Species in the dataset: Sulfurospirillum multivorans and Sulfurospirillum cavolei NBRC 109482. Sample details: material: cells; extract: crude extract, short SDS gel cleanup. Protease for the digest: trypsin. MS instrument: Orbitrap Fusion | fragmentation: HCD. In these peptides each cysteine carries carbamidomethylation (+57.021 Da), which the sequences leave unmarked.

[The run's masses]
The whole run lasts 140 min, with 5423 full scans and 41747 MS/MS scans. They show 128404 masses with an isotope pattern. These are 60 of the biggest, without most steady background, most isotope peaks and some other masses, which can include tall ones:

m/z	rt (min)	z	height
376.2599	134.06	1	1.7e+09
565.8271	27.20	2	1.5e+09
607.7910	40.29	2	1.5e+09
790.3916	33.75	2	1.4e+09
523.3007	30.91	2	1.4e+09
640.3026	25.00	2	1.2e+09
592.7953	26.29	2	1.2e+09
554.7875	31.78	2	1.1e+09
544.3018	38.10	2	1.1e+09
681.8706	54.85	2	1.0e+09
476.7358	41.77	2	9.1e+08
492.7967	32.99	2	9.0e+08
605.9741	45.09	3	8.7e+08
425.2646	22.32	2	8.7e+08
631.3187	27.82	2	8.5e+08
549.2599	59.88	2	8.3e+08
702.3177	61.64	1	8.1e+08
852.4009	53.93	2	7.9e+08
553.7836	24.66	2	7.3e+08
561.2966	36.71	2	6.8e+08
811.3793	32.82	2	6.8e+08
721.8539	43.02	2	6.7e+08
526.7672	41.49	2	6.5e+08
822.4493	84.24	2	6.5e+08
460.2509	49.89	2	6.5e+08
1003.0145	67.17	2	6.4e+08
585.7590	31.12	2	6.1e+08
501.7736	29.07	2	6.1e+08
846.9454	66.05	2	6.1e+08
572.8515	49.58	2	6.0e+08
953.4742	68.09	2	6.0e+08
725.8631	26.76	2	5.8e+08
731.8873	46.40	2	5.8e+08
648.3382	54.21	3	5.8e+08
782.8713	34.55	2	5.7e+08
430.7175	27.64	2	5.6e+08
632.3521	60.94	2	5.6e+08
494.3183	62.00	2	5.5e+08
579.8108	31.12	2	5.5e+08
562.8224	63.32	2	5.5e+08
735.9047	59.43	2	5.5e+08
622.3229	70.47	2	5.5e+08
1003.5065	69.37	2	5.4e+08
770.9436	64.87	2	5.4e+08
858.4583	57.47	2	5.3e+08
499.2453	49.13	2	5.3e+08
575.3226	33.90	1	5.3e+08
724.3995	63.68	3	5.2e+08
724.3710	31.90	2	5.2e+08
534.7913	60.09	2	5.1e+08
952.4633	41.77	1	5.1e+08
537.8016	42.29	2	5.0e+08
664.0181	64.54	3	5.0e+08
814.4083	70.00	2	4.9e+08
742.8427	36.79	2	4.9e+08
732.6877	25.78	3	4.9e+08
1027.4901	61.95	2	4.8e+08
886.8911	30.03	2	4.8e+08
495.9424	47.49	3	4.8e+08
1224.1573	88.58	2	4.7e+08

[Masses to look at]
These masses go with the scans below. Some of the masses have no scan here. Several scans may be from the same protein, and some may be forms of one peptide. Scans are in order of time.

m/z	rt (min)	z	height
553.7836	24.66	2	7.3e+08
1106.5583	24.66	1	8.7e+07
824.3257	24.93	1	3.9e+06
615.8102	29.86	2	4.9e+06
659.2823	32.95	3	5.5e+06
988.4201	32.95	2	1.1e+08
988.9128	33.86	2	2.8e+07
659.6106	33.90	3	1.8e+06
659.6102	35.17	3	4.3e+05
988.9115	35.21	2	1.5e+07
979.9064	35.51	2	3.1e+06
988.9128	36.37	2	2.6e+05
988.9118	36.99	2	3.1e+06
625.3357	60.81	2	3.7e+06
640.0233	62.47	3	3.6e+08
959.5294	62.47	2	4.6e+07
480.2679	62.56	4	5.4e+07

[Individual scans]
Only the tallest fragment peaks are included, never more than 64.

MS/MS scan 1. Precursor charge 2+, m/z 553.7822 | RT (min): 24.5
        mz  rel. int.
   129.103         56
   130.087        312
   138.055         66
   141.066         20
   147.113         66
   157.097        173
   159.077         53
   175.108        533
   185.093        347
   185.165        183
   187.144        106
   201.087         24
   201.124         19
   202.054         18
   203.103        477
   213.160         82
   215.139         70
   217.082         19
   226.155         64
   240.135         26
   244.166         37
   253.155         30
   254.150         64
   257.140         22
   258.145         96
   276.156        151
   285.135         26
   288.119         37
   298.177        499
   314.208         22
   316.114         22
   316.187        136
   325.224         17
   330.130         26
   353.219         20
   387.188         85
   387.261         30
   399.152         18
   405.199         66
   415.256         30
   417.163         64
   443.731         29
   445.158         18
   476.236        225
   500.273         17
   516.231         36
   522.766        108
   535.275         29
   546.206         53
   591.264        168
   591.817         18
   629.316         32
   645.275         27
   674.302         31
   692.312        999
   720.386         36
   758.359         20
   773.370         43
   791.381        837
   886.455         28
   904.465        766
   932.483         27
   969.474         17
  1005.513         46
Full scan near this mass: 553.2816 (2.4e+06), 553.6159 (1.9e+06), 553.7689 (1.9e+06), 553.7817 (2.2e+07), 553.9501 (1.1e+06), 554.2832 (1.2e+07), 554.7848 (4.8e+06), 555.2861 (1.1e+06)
First choice: TTLVTDAEEK
Chance of being right: 99%
From: Aldehyde oxidoreductase (SMUL_2101, A0AA86AMD8)
Matched peaks: 692.312 is y6+, 791.381 is y7+, 904.465 is y8+, 175.108 is a2+, 298.177 is b3-H2O+, 203.103 is b2+, 185.093 is b2-H2O+, 130.087 is y1-NH3+, 476.236 is y4+, 185.165 is int(LV-CO), 591.264 is y5+, 276.156 is y2+, 316.187 is b3+, 187.144 is int(TL-CO), 258.145 is y2-H2O+, 387.188 is y3-H2O+, 213.160 is int(LV), 215.139 is int(TL), 147.113 is y1+, 405.199 is y3+, 417.163 is int(TDAE), 129.103 is y1-H2O+, 1005.513 is y9+, 773.370 is y7-H2O+, 288.119 is int(TDA), 674.302 is y6-H2O+, 415.256 is b4+, 387.261 is a4+, 443.731 is y8-H2O++, 886.455 is y8-H2O+, 330.130 is int(AEE), 201.087 is int(AE), 314.208 is int(TLV), 316.114 is int(DAE), 201.124 is int(VT), 217.082 is int(TD), 445.158 is int(DAEE)

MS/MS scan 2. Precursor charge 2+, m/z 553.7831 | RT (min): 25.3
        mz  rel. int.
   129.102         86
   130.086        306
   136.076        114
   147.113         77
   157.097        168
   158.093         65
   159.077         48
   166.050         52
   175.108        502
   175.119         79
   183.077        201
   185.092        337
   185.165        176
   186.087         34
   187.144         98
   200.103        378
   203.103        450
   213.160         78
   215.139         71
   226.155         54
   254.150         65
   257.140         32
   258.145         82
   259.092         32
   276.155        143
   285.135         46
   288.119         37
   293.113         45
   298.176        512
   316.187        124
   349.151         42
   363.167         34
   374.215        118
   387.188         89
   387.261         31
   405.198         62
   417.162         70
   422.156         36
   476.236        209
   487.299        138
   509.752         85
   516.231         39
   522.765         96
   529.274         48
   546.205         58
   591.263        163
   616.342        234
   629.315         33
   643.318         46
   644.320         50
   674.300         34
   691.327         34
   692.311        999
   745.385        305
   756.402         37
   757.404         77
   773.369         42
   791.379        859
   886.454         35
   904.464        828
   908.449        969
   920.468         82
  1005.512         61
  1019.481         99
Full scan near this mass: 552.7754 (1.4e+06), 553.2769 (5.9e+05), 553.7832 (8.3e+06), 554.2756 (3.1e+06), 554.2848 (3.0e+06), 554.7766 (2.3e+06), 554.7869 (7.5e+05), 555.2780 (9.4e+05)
The same precursor as scan 1. Recurring here: that scan's y2+, y3+, y4+, y5+, y6+, y7+, y8+ and y9+.
First choice: TTLVTDAEEK
Chance of being right: 99%
From: Aldehyde oxidoreductase (SMUL_2101, A0AA86AMD8)
Matched peaks: 692.311 is y6+, 791.379 is y7+, 904.464 is y8+, 298.176 is b3-H2O+, 175.108 is a2+, 203.103 is b2+, 185.092 is b2-H2O+, 130.086 is y1-NH3+, 476.236 is y4+, 185.165 is int(LV-CO), 591.263 is y5+, 276.155 is y2+, 316.187 is b3+, 187.144 is int(TL-CO), 387.188 is y3-H2O+, 129.102 is y1-H2O+, 258.145 is y2-H2O+, 213.160 is int(LV), 147.113 is y1+, 215.139 is int(TL), 417.162 is int(TDAE), 405.198 is y3+, 1005.512 is y9+, 773.369 is y7-H2O+, 288.119 is int(TDA), 886.454 is y8-H2O+, 674.300 is y6-H2O+, 259.092 is int(EE)

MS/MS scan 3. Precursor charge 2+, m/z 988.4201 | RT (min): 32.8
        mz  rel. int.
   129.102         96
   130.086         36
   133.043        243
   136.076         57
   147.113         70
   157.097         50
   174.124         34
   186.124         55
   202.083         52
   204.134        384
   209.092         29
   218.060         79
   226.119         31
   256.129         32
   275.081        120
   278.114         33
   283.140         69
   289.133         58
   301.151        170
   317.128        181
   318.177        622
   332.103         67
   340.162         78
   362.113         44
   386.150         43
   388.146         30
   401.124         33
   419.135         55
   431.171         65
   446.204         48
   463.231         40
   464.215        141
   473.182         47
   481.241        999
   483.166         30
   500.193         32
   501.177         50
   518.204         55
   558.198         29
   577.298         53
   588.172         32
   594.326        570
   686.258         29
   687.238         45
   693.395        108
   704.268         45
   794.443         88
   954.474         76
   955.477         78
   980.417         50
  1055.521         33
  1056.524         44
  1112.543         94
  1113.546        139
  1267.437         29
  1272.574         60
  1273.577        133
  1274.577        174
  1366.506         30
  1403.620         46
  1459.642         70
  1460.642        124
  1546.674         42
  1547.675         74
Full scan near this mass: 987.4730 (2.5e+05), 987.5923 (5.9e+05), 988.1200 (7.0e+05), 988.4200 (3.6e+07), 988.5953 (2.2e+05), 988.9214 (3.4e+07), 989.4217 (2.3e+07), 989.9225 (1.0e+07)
First choice: VGCNSGECGTCTVIYNGK
Chance of being right: 99%
From: Aldehyde oxidoreductase (SMUL_2101, A0AA86AMD8)
Matched peaks: 481.241 is y4+, 318.177 is y3+, 594.326 is y5+, 204.134 is y2+, 133.043 is imm. C(cam), 317.128 is b3+, 301.151 is y3-NH3+, 464.215 is y4-NH3+, 275.081 is int(CN), 693.395 is y6+, 129.102 is a2+, 1112.543 is y10+, 794.443 is y7+, 218.060 is int(GC), 955.477 is y8+ M+1, 954.474 is y8+, 147.113 is y1+, 332.103 is int(GCN), 431.171 is b4+, 1272.574 is y11+, 289.133 is a3+, 136.076 is imm. Y, 419.135 is int(GCNS), 186.124 is y2-H2O+, 518.204 is b5+, 577.298 is y5-NH3+, 202.083 is int(NS), 157.097 is b2+, 501.177 is b5-NH3+, 687.238 is b7-NH3+, 704.268 is b7+, 362.113 is int(CNS), 463.231 is y4-H2O+, 130.086 is y1-NH3+, 278.114 is int(YN), 1055.521 is y9+, 500.193 is b5-H2O+, 388.146 is int(NSGE), 686.258 is b7-H2O+, 558.198 is b6-NH3+

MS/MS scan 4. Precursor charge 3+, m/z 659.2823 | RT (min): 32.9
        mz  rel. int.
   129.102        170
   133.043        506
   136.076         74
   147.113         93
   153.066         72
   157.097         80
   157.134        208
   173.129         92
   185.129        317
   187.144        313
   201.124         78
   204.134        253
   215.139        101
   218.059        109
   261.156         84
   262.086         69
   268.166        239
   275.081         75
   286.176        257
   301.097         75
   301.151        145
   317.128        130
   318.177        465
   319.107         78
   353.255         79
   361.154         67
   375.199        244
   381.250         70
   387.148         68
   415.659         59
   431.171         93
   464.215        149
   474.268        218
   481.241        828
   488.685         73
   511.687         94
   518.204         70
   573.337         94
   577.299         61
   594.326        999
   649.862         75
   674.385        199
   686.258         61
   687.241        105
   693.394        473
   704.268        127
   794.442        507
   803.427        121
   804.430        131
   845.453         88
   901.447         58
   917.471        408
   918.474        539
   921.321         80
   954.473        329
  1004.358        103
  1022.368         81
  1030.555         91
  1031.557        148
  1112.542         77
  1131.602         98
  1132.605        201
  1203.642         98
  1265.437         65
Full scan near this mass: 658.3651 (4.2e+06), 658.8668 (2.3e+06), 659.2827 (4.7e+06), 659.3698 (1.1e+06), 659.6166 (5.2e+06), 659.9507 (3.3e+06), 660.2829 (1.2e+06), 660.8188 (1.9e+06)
Same neutral mass as scan 3, in a different charge state and at about the same time. Shared peaks include scan 3's y2+, y3+, y4+, y5+, y6+, y7+, y8+ and y10+.
First choice: VGCNSGECGTCTVIYNGK
Chance of being right: 99%
From: Aldehyde oxidoreductase (SMUL_2101, A0AA86AMD8)
Matched peaks: 594.326 is y5+, 481.241 is y4+, 794.442 is y7+, 133.043 is imm. C(cam), 693.394 is y6+, 318.177 is y3+, 954.473 is y8+, 204.134 is y2+, 129.102 is a2+, 464.215 is y4-NH3+, 301.151 is y3-NH3+, 317.128 is b3+, 704.268 is b7+, 218.059 is int(GC), 687.241 is b7-NH3+, 1004.358 is b10-H2O+, 147.113 is y1+, 431.171 is b4+, 173.129 is int(TV-CO), 1022.368 is b10+, 157.097 is b2+, 921.321 is b9+, 201.124 is int(TV), 319.107 is int(CGT), 1112.542 is y10+, 275.081 is int(CN), 301.097 is int(CGT-H2O), 136.076 is imm. Y, 518.204 is b5+, 262.086 is int(TC), 361.154 is int(CTV), 1265.437 is b12-H2O+, 577.299 is y5-NH3+, 686.258 is b7-H2O+
Probable co-eluting peptide: IATINETVVNNK/2 at m/z 658.36, with 185.129 is b2+, 261.156 is y2+, 286.176 is b3+, 375.199 is y3+, 474.268 is y4+, 573.337 is y5+, 674.385 is y6+, 803.427 is y7+, 917.471 is y8+, 1030.555 is y9+, 1131.602 is y10+

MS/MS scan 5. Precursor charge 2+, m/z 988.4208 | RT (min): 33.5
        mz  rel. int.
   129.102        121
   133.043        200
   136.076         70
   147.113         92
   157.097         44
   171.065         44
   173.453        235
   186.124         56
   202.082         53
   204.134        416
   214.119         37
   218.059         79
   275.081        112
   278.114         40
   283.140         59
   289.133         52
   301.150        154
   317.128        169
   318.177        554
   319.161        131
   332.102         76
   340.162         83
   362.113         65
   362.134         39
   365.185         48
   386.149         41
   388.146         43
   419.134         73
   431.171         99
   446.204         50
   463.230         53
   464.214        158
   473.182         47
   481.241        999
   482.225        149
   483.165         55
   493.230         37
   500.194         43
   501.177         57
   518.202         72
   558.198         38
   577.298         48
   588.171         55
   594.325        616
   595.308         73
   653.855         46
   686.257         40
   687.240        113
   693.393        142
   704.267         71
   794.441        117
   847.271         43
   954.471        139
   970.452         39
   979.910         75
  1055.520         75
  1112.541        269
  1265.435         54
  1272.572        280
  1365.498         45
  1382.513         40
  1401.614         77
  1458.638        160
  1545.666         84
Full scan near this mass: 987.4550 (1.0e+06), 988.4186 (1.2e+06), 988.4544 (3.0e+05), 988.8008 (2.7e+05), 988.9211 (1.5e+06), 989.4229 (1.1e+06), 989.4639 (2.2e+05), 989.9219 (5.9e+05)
Same precursor as scan 3. Recurring here: that scan's y4+, y5+, y6+, y7+, y8+, y9+, y10+ and y11+.
First choice: VGCNSGECGTCTVIYNGK
Chance of being right: 99%
From: Aldehyde oxidoreductase (SMUL_2101, A0AA86AMD8)
Matched peaks: 481.241 is y4+, 594.325 is y5+, 318.177 is y3+, 204.134 is y2+, 1272.572 is y11+, 1112.541 is y10+, 133.043 is imm. C(cam), 317.128 is b3+, 1458.638 is y13+, 464.214 is y4-NH3+, 301.150 is y3-NH3+, 693.393 is y6+, 954.471 is y8+, 129.102 is a2+, 794.441 is y7+, 687.240 is b7-NH3+, 275.081 is int(CN), 431.171 is b4+, 147.113 is y1+, 1545.666 is y14+, 218.059 is int(GC), 1401.614 is y12+, 332.102 is int(GCN), 1055.520 is y9+, 979.910 is prec-NH3++, 419.134 is int(GCNS), 518.202 is b5+, 704.267 is b7+, 136.076 is imm. Y, 362.113 is int(CNS), 501.177 is b5-NH3+, 186.124 is y2-H2O+, 1265.435 is b12-H2O+, 202.082 is int(NS), 463.230 is y4-H2O+, 289.133 is a3+, 577.298 is y5-NH3+, 1365.498 is b13-NH3+, 157.097 is b2+, 847.271 is b8-NH3+, 500.194 is b5-H2O+, 388.146 is int(NSGE), 278.114 is int(YN), 686.257 is b7-H2O+, 1382.513 is b13+, 558.198 is b6-NH3+

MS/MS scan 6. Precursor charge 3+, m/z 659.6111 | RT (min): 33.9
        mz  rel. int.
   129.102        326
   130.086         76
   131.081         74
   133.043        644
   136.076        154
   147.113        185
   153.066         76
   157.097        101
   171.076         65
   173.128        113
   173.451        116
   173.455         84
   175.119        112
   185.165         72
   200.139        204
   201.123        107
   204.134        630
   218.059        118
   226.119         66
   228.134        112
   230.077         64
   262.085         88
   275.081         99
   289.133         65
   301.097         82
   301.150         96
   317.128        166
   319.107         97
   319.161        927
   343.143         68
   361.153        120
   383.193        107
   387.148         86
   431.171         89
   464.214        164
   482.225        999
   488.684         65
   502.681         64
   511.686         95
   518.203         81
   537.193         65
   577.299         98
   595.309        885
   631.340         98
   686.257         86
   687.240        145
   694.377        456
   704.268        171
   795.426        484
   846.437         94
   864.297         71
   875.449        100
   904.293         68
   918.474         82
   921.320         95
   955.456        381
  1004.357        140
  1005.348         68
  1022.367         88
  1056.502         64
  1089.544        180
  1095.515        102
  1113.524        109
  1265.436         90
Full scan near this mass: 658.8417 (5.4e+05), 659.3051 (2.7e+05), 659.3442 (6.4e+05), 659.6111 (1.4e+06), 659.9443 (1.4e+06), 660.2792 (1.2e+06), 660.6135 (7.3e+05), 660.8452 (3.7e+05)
Against scan 5, this peptide measures about 0.98 Da heavier. Recurring here: that scan's b2+, b3+, b4+, b5+, b7+, y1+ and y2+. Moved by the same mass: that scan's y3+ to 319.161, y4+ to 482.225, y5+ to 595.309, y6+ to 694.377, y7+ to 795.426.
First choice: VGCNSGECGTCTVIYN[Deamidated]GK
Chance of being right: 99%
From: Aldehyde oxidoreductase (SMUL_2101, A0AA86AMD8)
Matched peaks: 482.225 is y4+, 319.161 is y3+, 595.309 is y5+, 133.043 is imm. C(cam), 204.134 is y2+, 795.426 is y7+, 694.377 is y6+, 955.456 is y8+, 129.102 is a2+, 147.113 is y1+, 704.268 is b7+, 317.128 is b3+, 464.214 is y4-H2O+, 136.076 is imm. Y, 687.240 is b7-NH3+, 1004.357 is b10-H2O+, 361.153 is int(CTV), 218.059 is int(GC), 173.128 is int(TV-CO), 1113.524 is y10+, 201.123 is int(TV), 1095.515 is y10-H2O+, 157.097 is b2+, 275.081 is int(CN), 319.107 is int(CGT), 301.150 is y3-H2O+, 921.320 is b9+, 1265.436 is b12-H2O+, 431.171 is b4+, 1022.367 is b10+, 262.085 is int(TC), 686.257 is b7-H2O+, 301.097 is int(CGT-H2O), 518.203 is b5+, 130.086 is y1-NH3+, 864.297 is b8+, 1005.348 is b10-NH3+, 343.143 is int(CTV-H2O), 904.293 is b9-NH3+, 289.133 is a3+, 1056.502 is y9+

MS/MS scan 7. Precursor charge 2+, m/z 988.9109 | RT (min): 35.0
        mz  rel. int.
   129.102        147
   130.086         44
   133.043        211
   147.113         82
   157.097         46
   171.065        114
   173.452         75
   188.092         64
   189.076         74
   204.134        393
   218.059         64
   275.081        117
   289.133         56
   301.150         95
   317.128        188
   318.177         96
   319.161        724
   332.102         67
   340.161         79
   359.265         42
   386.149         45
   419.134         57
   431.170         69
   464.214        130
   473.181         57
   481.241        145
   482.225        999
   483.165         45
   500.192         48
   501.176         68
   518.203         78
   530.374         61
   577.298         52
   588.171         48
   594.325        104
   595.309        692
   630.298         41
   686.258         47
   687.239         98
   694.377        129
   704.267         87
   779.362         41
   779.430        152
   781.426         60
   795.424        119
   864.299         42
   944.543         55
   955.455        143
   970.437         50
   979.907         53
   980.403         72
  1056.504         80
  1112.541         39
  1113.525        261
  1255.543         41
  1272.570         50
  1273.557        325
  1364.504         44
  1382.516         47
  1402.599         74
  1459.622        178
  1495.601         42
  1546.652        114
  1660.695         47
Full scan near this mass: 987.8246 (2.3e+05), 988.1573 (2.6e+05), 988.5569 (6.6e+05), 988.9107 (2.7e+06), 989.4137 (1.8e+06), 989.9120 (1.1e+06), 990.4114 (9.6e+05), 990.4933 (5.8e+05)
The same neutral mass as scan 6, in a different charge state. Shared peaks include that scan's y3+, y4+, y5+, y6+, y7+, y8+, y9+ and y10+.
First choice: VGCNSGECGTCTVIYN[Deamidated]GK
Chance of being right: 98%
From: Aldehyde oxidoreductase (SMUL_2101, A0AA86AMD8)
Matched peaks: 482.225 is y4+, 319.161 is y3+, 595.309 is y5+, 204.134 is y2+, 1273.557 is y11+, 1113.525 is y10+, 133.043 is imm. C(cam), 317.128 is b3+, 1459.622 is y13+, 129.102 is a2+, 955.455 is y8+, 464.214 is y4-H2O+, 694.377 is y6+, 795.424 is y7+, 275.081 is int(CN), 1546.652 is y14+, 687.239 is b7-NH3+, 301.150 is y3-H2O+, 704.267 is b7+, 147.113 is y1+, 1056.504 is y9+, 518.203 is b5+, 1402.599 is y12+, 980.403 is prec-NH3++, 431.170 is b4+, 501.176 is b5-NH3+, 332.102 is int(GCN), 218.059 is int(GC), 419.134 is int(GCNS), 289.133 is a3+, 979.907 is prec-H2O++, 500.192 is b5-H2O+, 1382.516 is b13+, 686.258 is b7-H2O+, 1660.695 is y15+, 157.097 is b2+, 1364.504 is b13-H2O+, 130.086 is y1-NH3+, 1495.601 is b14+, 864.299 is b8+, 1255.543 is y11-H2O+

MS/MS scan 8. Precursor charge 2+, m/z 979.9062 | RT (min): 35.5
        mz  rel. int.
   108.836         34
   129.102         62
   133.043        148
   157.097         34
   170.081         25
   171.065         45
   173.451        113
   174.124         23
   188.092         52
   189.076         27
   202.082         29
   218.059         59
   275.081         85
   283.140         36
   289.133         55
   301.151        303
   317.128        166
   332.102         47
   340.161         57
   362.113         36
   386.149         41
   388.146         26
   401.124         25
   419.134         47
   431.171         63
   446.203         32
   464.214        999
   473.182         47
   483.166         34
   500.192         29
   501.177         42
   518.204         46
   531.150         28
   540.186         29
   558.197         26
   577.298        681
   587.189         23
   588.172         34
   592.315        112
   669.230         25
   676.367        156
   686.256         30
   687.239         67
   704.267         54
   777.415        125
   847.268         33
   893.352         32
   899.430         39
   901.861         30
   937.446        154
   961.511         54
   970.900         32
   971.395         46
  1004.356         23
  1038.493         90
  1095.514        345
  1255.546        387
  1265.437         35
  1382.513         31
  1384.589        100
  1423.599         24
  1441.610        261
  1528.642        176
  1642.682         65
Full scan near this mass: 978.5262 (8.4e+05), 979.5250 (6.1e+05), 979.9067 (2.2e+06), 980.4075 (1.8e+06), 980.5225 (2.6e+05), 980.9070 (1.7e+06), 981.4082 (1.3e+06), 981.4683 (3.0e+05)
Compared with scan 4, this peptide measures about 17.03 Da lighter. The peaks in common include that scan's b2+, b3+, b4+, b5+ and b7+. Moved by the same mass: scan 4's y3+ to 301.151, y4+ to 464.214, y5+ to 577.298, y6+ to 676.367, y7+ to 777.415.
First choice: VGCNSGECGTCTVIYN[Ammonia-loss]GK
Chance of being right: 70%
Lower-ranked matches: something unlisted (confidence 30%)
From: Aldehyde oxidoreductase (SMUL_2101, A0AA86AMD8), if the peptide is right
Matched peaks: 464.214 is y4+, 577.298 is y5+, 1255.546 is y11+, 1095.514 is y10+, 301.151 is y3+, 1441.610 is y13+, 1528.642 is y14+, 317.128 is b3+, 676.367 is y6+, 937.446 is y8+, 133.043 is imm. C(cam), 777.415 is y7+, 1384.589 is y12+, 1038.493 is y9+, 275.081 is int(CN), 687.239 is b7-NH3+, 1642.682 is y15+, 431.171 is b4+, 129.102 is a2+, 218.059 is int(GC), 289.133 is a3+, 704.267 is b7+, 419.134 is int(GCNS), 332.102 is int(GCN), 518.204 is b5+, 971.395 is prec-NH3++, 501.177 is b5-NH3+, 283.140 is y3-H2O+, 362.113 is int(CNS), 1265.437 is b12-H2O+, 157.097 is b2+, 847.268 is b8-NH3+, 893.352 is y16-NH3++, 970.900 is prec-H2O++, 446.203 is y4-H2O+, 1382.513 is b13+, 686.256 is b7-H2O+, 901.861 is y16++, 500.192 is b5-H2O+, 202.082 is int(NS), 558.197 is b6-NH3+, 388.146 is int(NSGE), 1423.599 is y13-H2O+, 1004.356 is b10-H2O+

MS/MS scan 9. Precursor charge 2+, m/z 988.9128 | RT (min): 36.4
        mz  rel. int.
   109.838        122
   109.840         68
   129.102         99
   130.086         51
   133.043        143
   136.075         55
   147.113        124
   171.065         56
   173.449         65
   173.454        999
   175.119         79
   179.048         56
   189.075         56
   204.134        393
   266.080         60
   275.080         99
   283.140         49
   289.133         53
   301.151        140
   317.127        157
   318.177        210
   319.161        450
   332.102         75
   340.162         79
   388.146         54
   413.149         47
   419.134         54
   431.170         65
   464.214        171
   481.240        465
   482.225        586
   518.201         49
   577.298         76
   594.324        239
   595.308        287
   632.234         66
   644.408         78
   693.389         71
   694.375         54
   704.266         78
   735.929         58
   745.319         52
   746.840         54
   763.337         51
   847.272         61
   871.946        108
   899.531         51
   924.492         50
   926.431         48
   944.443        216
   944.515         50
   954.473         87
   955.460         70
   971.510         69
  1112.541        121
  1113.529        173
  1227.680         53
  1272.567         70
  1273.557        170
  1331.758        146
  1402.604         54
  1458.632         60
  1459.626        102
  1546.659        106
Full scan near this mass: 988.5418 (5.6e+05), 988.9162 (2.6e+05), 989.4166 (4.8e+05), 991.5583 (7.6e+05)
The same neutral mass as scan 6, at another charge, but 2 min later. Recurring here: that scan's y1+, y2+, y3+, y4+, y5+, y6+, y8+ and y10+.
First choice: VGCNSGECGTCTVIYN[Deamidated]GK
Chance of being right: 75%
Lower-ranked matches: something unlisted (confidence 25%)
From: Aldehyde oxidoreductase (SMUL_2101, A0AA86AMD8), if the peptide is right
Matched peaks: 482.225 is y4+, 319.161 is y3+, 204.134 is y2+, 595.308 is y5+, 1113.529 is y10+, 464.214 is y4-H2O+, 1273.557 is y11+, 317.127 is b3+, 133.043 is imm. C(cam), 301.151 is y3-H2O+, 147.113 is y1+, 1546.659 is y14+, 1459.626 is y13+, 129.102 is a2+, 704.266 is b7+, 332.102 is int(GCN), 955.460 is y8+, 431.170 is b4+, 847.272 is b8-NH3+, 136.075 is imm. Y, 1402.604 is y12+, 694.375 is y6+, 419.134 is int(GCNS), 388.146 is int(NSGE), 289.133 is a3+, 130.086 is y1-NH3+, 518.201 is b5+

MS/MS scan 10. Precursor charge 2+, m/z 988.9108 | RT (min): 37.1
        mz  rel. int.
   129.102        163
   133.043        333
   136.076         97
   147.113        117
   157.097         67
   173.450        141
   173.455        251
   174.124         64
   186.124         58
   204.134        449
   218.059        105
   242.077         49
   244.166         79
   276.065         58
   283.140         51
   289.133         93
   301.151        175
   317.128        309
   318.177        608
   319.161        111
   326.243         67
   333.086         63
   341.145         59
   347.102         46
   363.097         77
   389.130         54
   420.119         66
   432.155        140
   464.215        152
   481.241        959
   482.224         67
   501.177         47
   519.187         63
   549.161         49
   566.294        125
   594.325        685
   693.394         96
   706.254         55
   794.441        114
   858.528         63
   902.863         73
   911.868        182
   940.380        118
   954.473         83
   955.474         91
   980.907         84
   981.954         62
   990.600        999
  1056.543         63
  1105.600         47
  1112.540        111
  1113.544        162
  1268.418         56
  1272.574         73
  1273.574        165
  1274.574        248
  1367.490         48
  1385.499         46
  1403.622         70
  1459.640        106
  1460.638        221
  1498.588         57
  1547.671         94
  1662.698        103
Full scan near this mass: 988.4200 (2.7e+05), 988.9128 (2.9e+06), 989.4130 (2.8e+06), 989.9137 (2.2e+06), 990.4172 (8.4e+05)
The same precursor as scan 7, but 2 min later. A modification may sit on another residue here, which would move the fragments between the two sites. Shared peaks include scan 7's b2+, b3+, y1+ and y2+.
First choice: VGCN[Deamidated]SGECGTCTVIYNGK
Chance of being right: 99%
From: Aldehyde oxidoreductase (SMUL_2101, A0AA86AMD8)
Matched peaks: 481.241 is y4+, 594.325 is y5+, 318.177 is y3+, 204.134 is y2+, 133.043 is imm. C(cam), 317.128 is b3+, 301.151 is y3-NH3+, 129.102 is a2+, 464.215 is y4-NH3+, 432.155 is b4+, 147.113 is y1+, 794.441 is y7+, 1112.540 is y10+, 218.059 is int(GC), 136.076 is imm. Y, 693.394 is y6+, 289.133 is a3+, 955.474 is y8+ M+1, 954.473 is y8+, 363.097 is int(CN[Deamidated]S), 1272.574 is y11+, 157.097 is b2+, 420.119 is int(GCN[Deamidated]S), 519.187 is b5+, 333.086 is int(GCN[Deamidated]), 186.124 is y2-H2O+, 276.065 is int(CN[Deamidated]), 389.130 is int(N[Deamidated]SGE), 501.177 is b5-H2O+, 347.102 is int(GEC)

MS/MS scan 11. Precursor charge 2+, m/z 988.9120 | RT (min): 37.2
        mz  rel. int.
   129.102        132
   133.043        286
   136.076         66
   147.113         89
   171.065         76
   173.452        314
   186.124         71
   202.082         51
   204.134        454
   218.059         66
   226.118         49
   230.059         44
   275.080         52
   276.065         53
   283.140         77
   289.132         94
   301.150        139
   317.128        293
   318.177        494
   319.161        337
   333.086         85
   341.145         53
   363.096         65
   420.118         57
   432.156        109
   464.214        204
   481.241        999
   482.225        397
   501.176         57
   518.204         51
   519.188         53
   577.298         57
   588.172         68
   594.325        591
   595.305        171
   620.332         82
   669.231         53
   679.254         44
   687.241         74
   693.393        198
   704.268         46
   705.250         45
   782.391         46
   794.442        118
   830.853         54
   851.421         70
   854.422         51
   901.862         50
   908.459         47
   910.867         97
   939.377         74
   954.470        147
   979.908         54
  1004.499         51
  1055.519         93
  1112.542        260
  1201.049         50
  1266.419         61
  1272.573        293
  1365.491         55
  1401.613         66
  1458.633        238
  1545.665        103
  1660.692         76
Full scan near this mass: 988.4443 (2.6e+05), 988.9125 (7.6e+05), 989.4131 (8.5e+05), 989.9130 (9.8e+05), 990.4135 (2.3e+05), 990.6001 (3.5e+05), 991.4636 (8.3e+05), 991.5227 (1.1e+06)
Same neutral mass as scan 6, in a different charge state, but 3 min later. A modification may sit on another residue here, which would move the fragments between the two sites. Shared peaks include scan 6's b3+, y1+ and y2+.
First choice: VGCN[Deamidated]SGECGTCTVIYNGK
Chance of being right: 99%
From: Aldehyde oxidoreductase (SMUL_2101, A0AA86AMD8)
Matched peaks: 481.241 is y4+, 594.325 is y5+, 318.177 is y3+, 204.134 is y2+, 1272.573 is y11+, 317.128 is b3+, 133.043 is imm. C(cam), 1112.542 is y10+, 1458.633 is y13+, 464.214 is y4-NH3+, 693.393 is y6+, 954.470 is y8+, 301.150 is y3-NH3+, 129.102 is a2+, 794.442 is y7+, 432.156 is b4+, 1545.665 is y14+, 910.867 is y16++, 289.132 is a3+, 1055.519 is y9+, 147.113 is y1+, 333.086 is int(GCN[Deamidated]), 1660.692 is y15+, 687.241 is b7-H2O+, 939.377 is y17++, 186.124 is y2-H2O+, 218.059 is int(GC), 136.076 is imm. Y, 1401.613 is y12+, 363.096 is int(CN[Deamidated]S), 1266.419 is b12-H2O+, 577.298 is y5-NH3+, 420.118 is int(GCN[Deamidated]S), 501.176 is b5-H2O+, 1365.491 is b13-H2O+, 830.853 is y15++, 979.908 is prec-H2O++, 276.065 is int(CN[Deamidated]), 519.188 is b5+, 901.862 is y16-H2O++, 705.250 is b7+

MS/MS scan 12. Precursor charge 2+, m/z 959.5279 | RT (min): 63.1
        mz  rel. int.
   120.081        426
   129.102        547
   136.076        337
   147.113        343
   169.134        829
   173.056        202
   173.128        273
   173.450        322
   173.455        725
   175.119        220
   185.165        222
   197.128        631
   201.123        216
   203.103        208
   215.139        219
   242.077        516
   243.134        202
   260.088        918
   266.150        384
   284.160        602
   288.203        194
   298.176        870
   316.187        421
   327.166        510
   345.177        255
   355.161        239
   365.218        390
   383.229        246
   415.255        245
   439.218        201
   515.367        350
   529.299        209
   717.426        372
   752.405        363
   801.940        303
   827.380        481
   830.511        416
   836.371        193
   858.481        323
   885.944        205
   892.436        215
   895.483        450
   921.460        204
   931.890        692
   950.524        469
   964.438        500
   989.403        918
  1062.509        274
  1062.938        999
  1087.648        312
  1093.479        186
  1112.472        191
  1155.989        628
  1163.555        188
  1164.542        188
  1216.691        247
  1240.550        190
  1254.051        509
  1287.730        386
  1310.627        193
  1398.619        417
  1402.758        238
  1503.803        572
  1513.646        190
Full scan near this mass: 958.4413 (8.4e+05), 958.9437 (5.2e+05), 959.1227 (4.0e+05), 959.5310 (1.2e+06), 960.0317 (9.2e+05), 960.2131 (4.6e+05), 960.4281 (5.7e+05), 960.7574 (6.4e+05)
Relative to scan 2, the neutral mass is about 811.49 Da heavier. Shared peaks include scan 2's b2+, b3+ and y1+. Shifted by that mass: that scan's y2+ to 1087.648 (y9+ here), y3+ to 1216.691 (y10+ here), y4+ to 1287.730 (y11+ here), y5+ to 1402.758 (y12+ here), y6+ to 1503.803 (y13+ here).
First choice: TTLVTDAEEKLSDVLRK
Chance of being right: 99%
From: Aldehyde oxidoreductase (SMUL_2101, A0AA86AMD8)
Matched peaks: 298.176 is b3-H2O+, 1503.803 is y13+, 129.102 is y1-H2O+, 950.524 is prec-H2O++, 316.187 is b3+, 830.511 is y7+, 1287.730 is y11+, 717.426 is y6+, 752.405 is y13++, 515.367 is y4+, 147.113 is y1+, 858.481 is y15++, 1087.648 is y9+, 801.940 is y14++, 1216.691 is y10+, 415.255 is b4+, 1402.758 is y12+, 203.103 is b2+

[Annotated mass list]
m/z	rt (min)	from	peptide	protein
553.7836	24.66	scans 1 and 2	TTLVTDAEEK	Aldehyde oxidoreductase (A0AA86AMD8)
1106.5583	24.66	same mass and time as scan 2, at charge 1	TTLVTDAEEK	Aldehyde oxidoreductase (A0AA86AMD8)
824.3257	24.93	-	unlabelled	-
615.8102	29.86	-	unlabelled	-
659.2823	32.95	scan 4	VGCNSGECGTCTVIYNGK	Aldehyde oxidoreductase (A0AA86AMD8)
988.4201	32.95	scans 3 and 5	VGCNSGECGTCTVIYNGK	Aldehyde oxidoreductase (A0AA86AMD8)
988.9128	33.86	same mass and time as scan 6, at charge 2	VGCNSGECGTCTVIYN[Deamidated]GK	Aldehyde oxidoreductase (A0AA86AMD8)
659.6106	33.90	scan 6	VGCNSGECGTCTVIYN[Deamidated]GK	Aldehyde oxidoreductase (A0AA86AMD8)
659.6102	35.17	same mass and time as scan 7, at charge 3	VGCNSGECGTCTVIYN[Deamidated]GK	Aldehyde oxidoreductase (A0AA86AMD8)
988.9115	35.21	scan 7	VGCNSGECGTCTVIYN[Deamidated]GK	Aldehyde oxidoreductase (A0AA86AMD8)
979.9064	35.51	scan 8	VGCNSGECGTCTVIYN[Ammonia-loss]GK (uncertain)	Aldehyde oxidoreductase (A0AA86AMD8), if the peptide is right
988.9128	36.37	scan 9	VGCNSGECGTCTVIYN[Deamidated]GK (uncertain)	Aldehyde oxidoreductase (A0AA86AMD8), if the peptide is right
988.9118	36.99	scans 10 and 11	VGCN[Deamidated]SGECGTCTVIYNGK	Aldehyde oxidoreductase (A0AA86AMD8)
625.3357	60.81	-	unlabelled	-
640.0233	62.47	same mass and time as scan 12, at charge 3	TTLVTDAEEKLSDVLRK	Aldehyde oxidoreductase (A0AA86AMD8)
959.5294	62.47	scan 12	TTLVTDAEEKLSDVLRK	Aldehyde oxidoreductase (A0AA86AMD8)
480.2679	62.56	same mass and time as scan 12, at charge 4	TTLVTDAEEKLSDVLRK	Aldehyde oxidoreductase (A0AA86AMD8)

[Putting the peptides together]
- Scans 1, 2, 3, 4, 5, 6, 7, 10, 11 and 12: 3 peptides of Aldehyde oxidoreductase (SMUL_2101, A0AA86AMD8). These scans cover residues 13-29 and 38-55 of its 906 residues. Scans 8 and 9 may belong here too.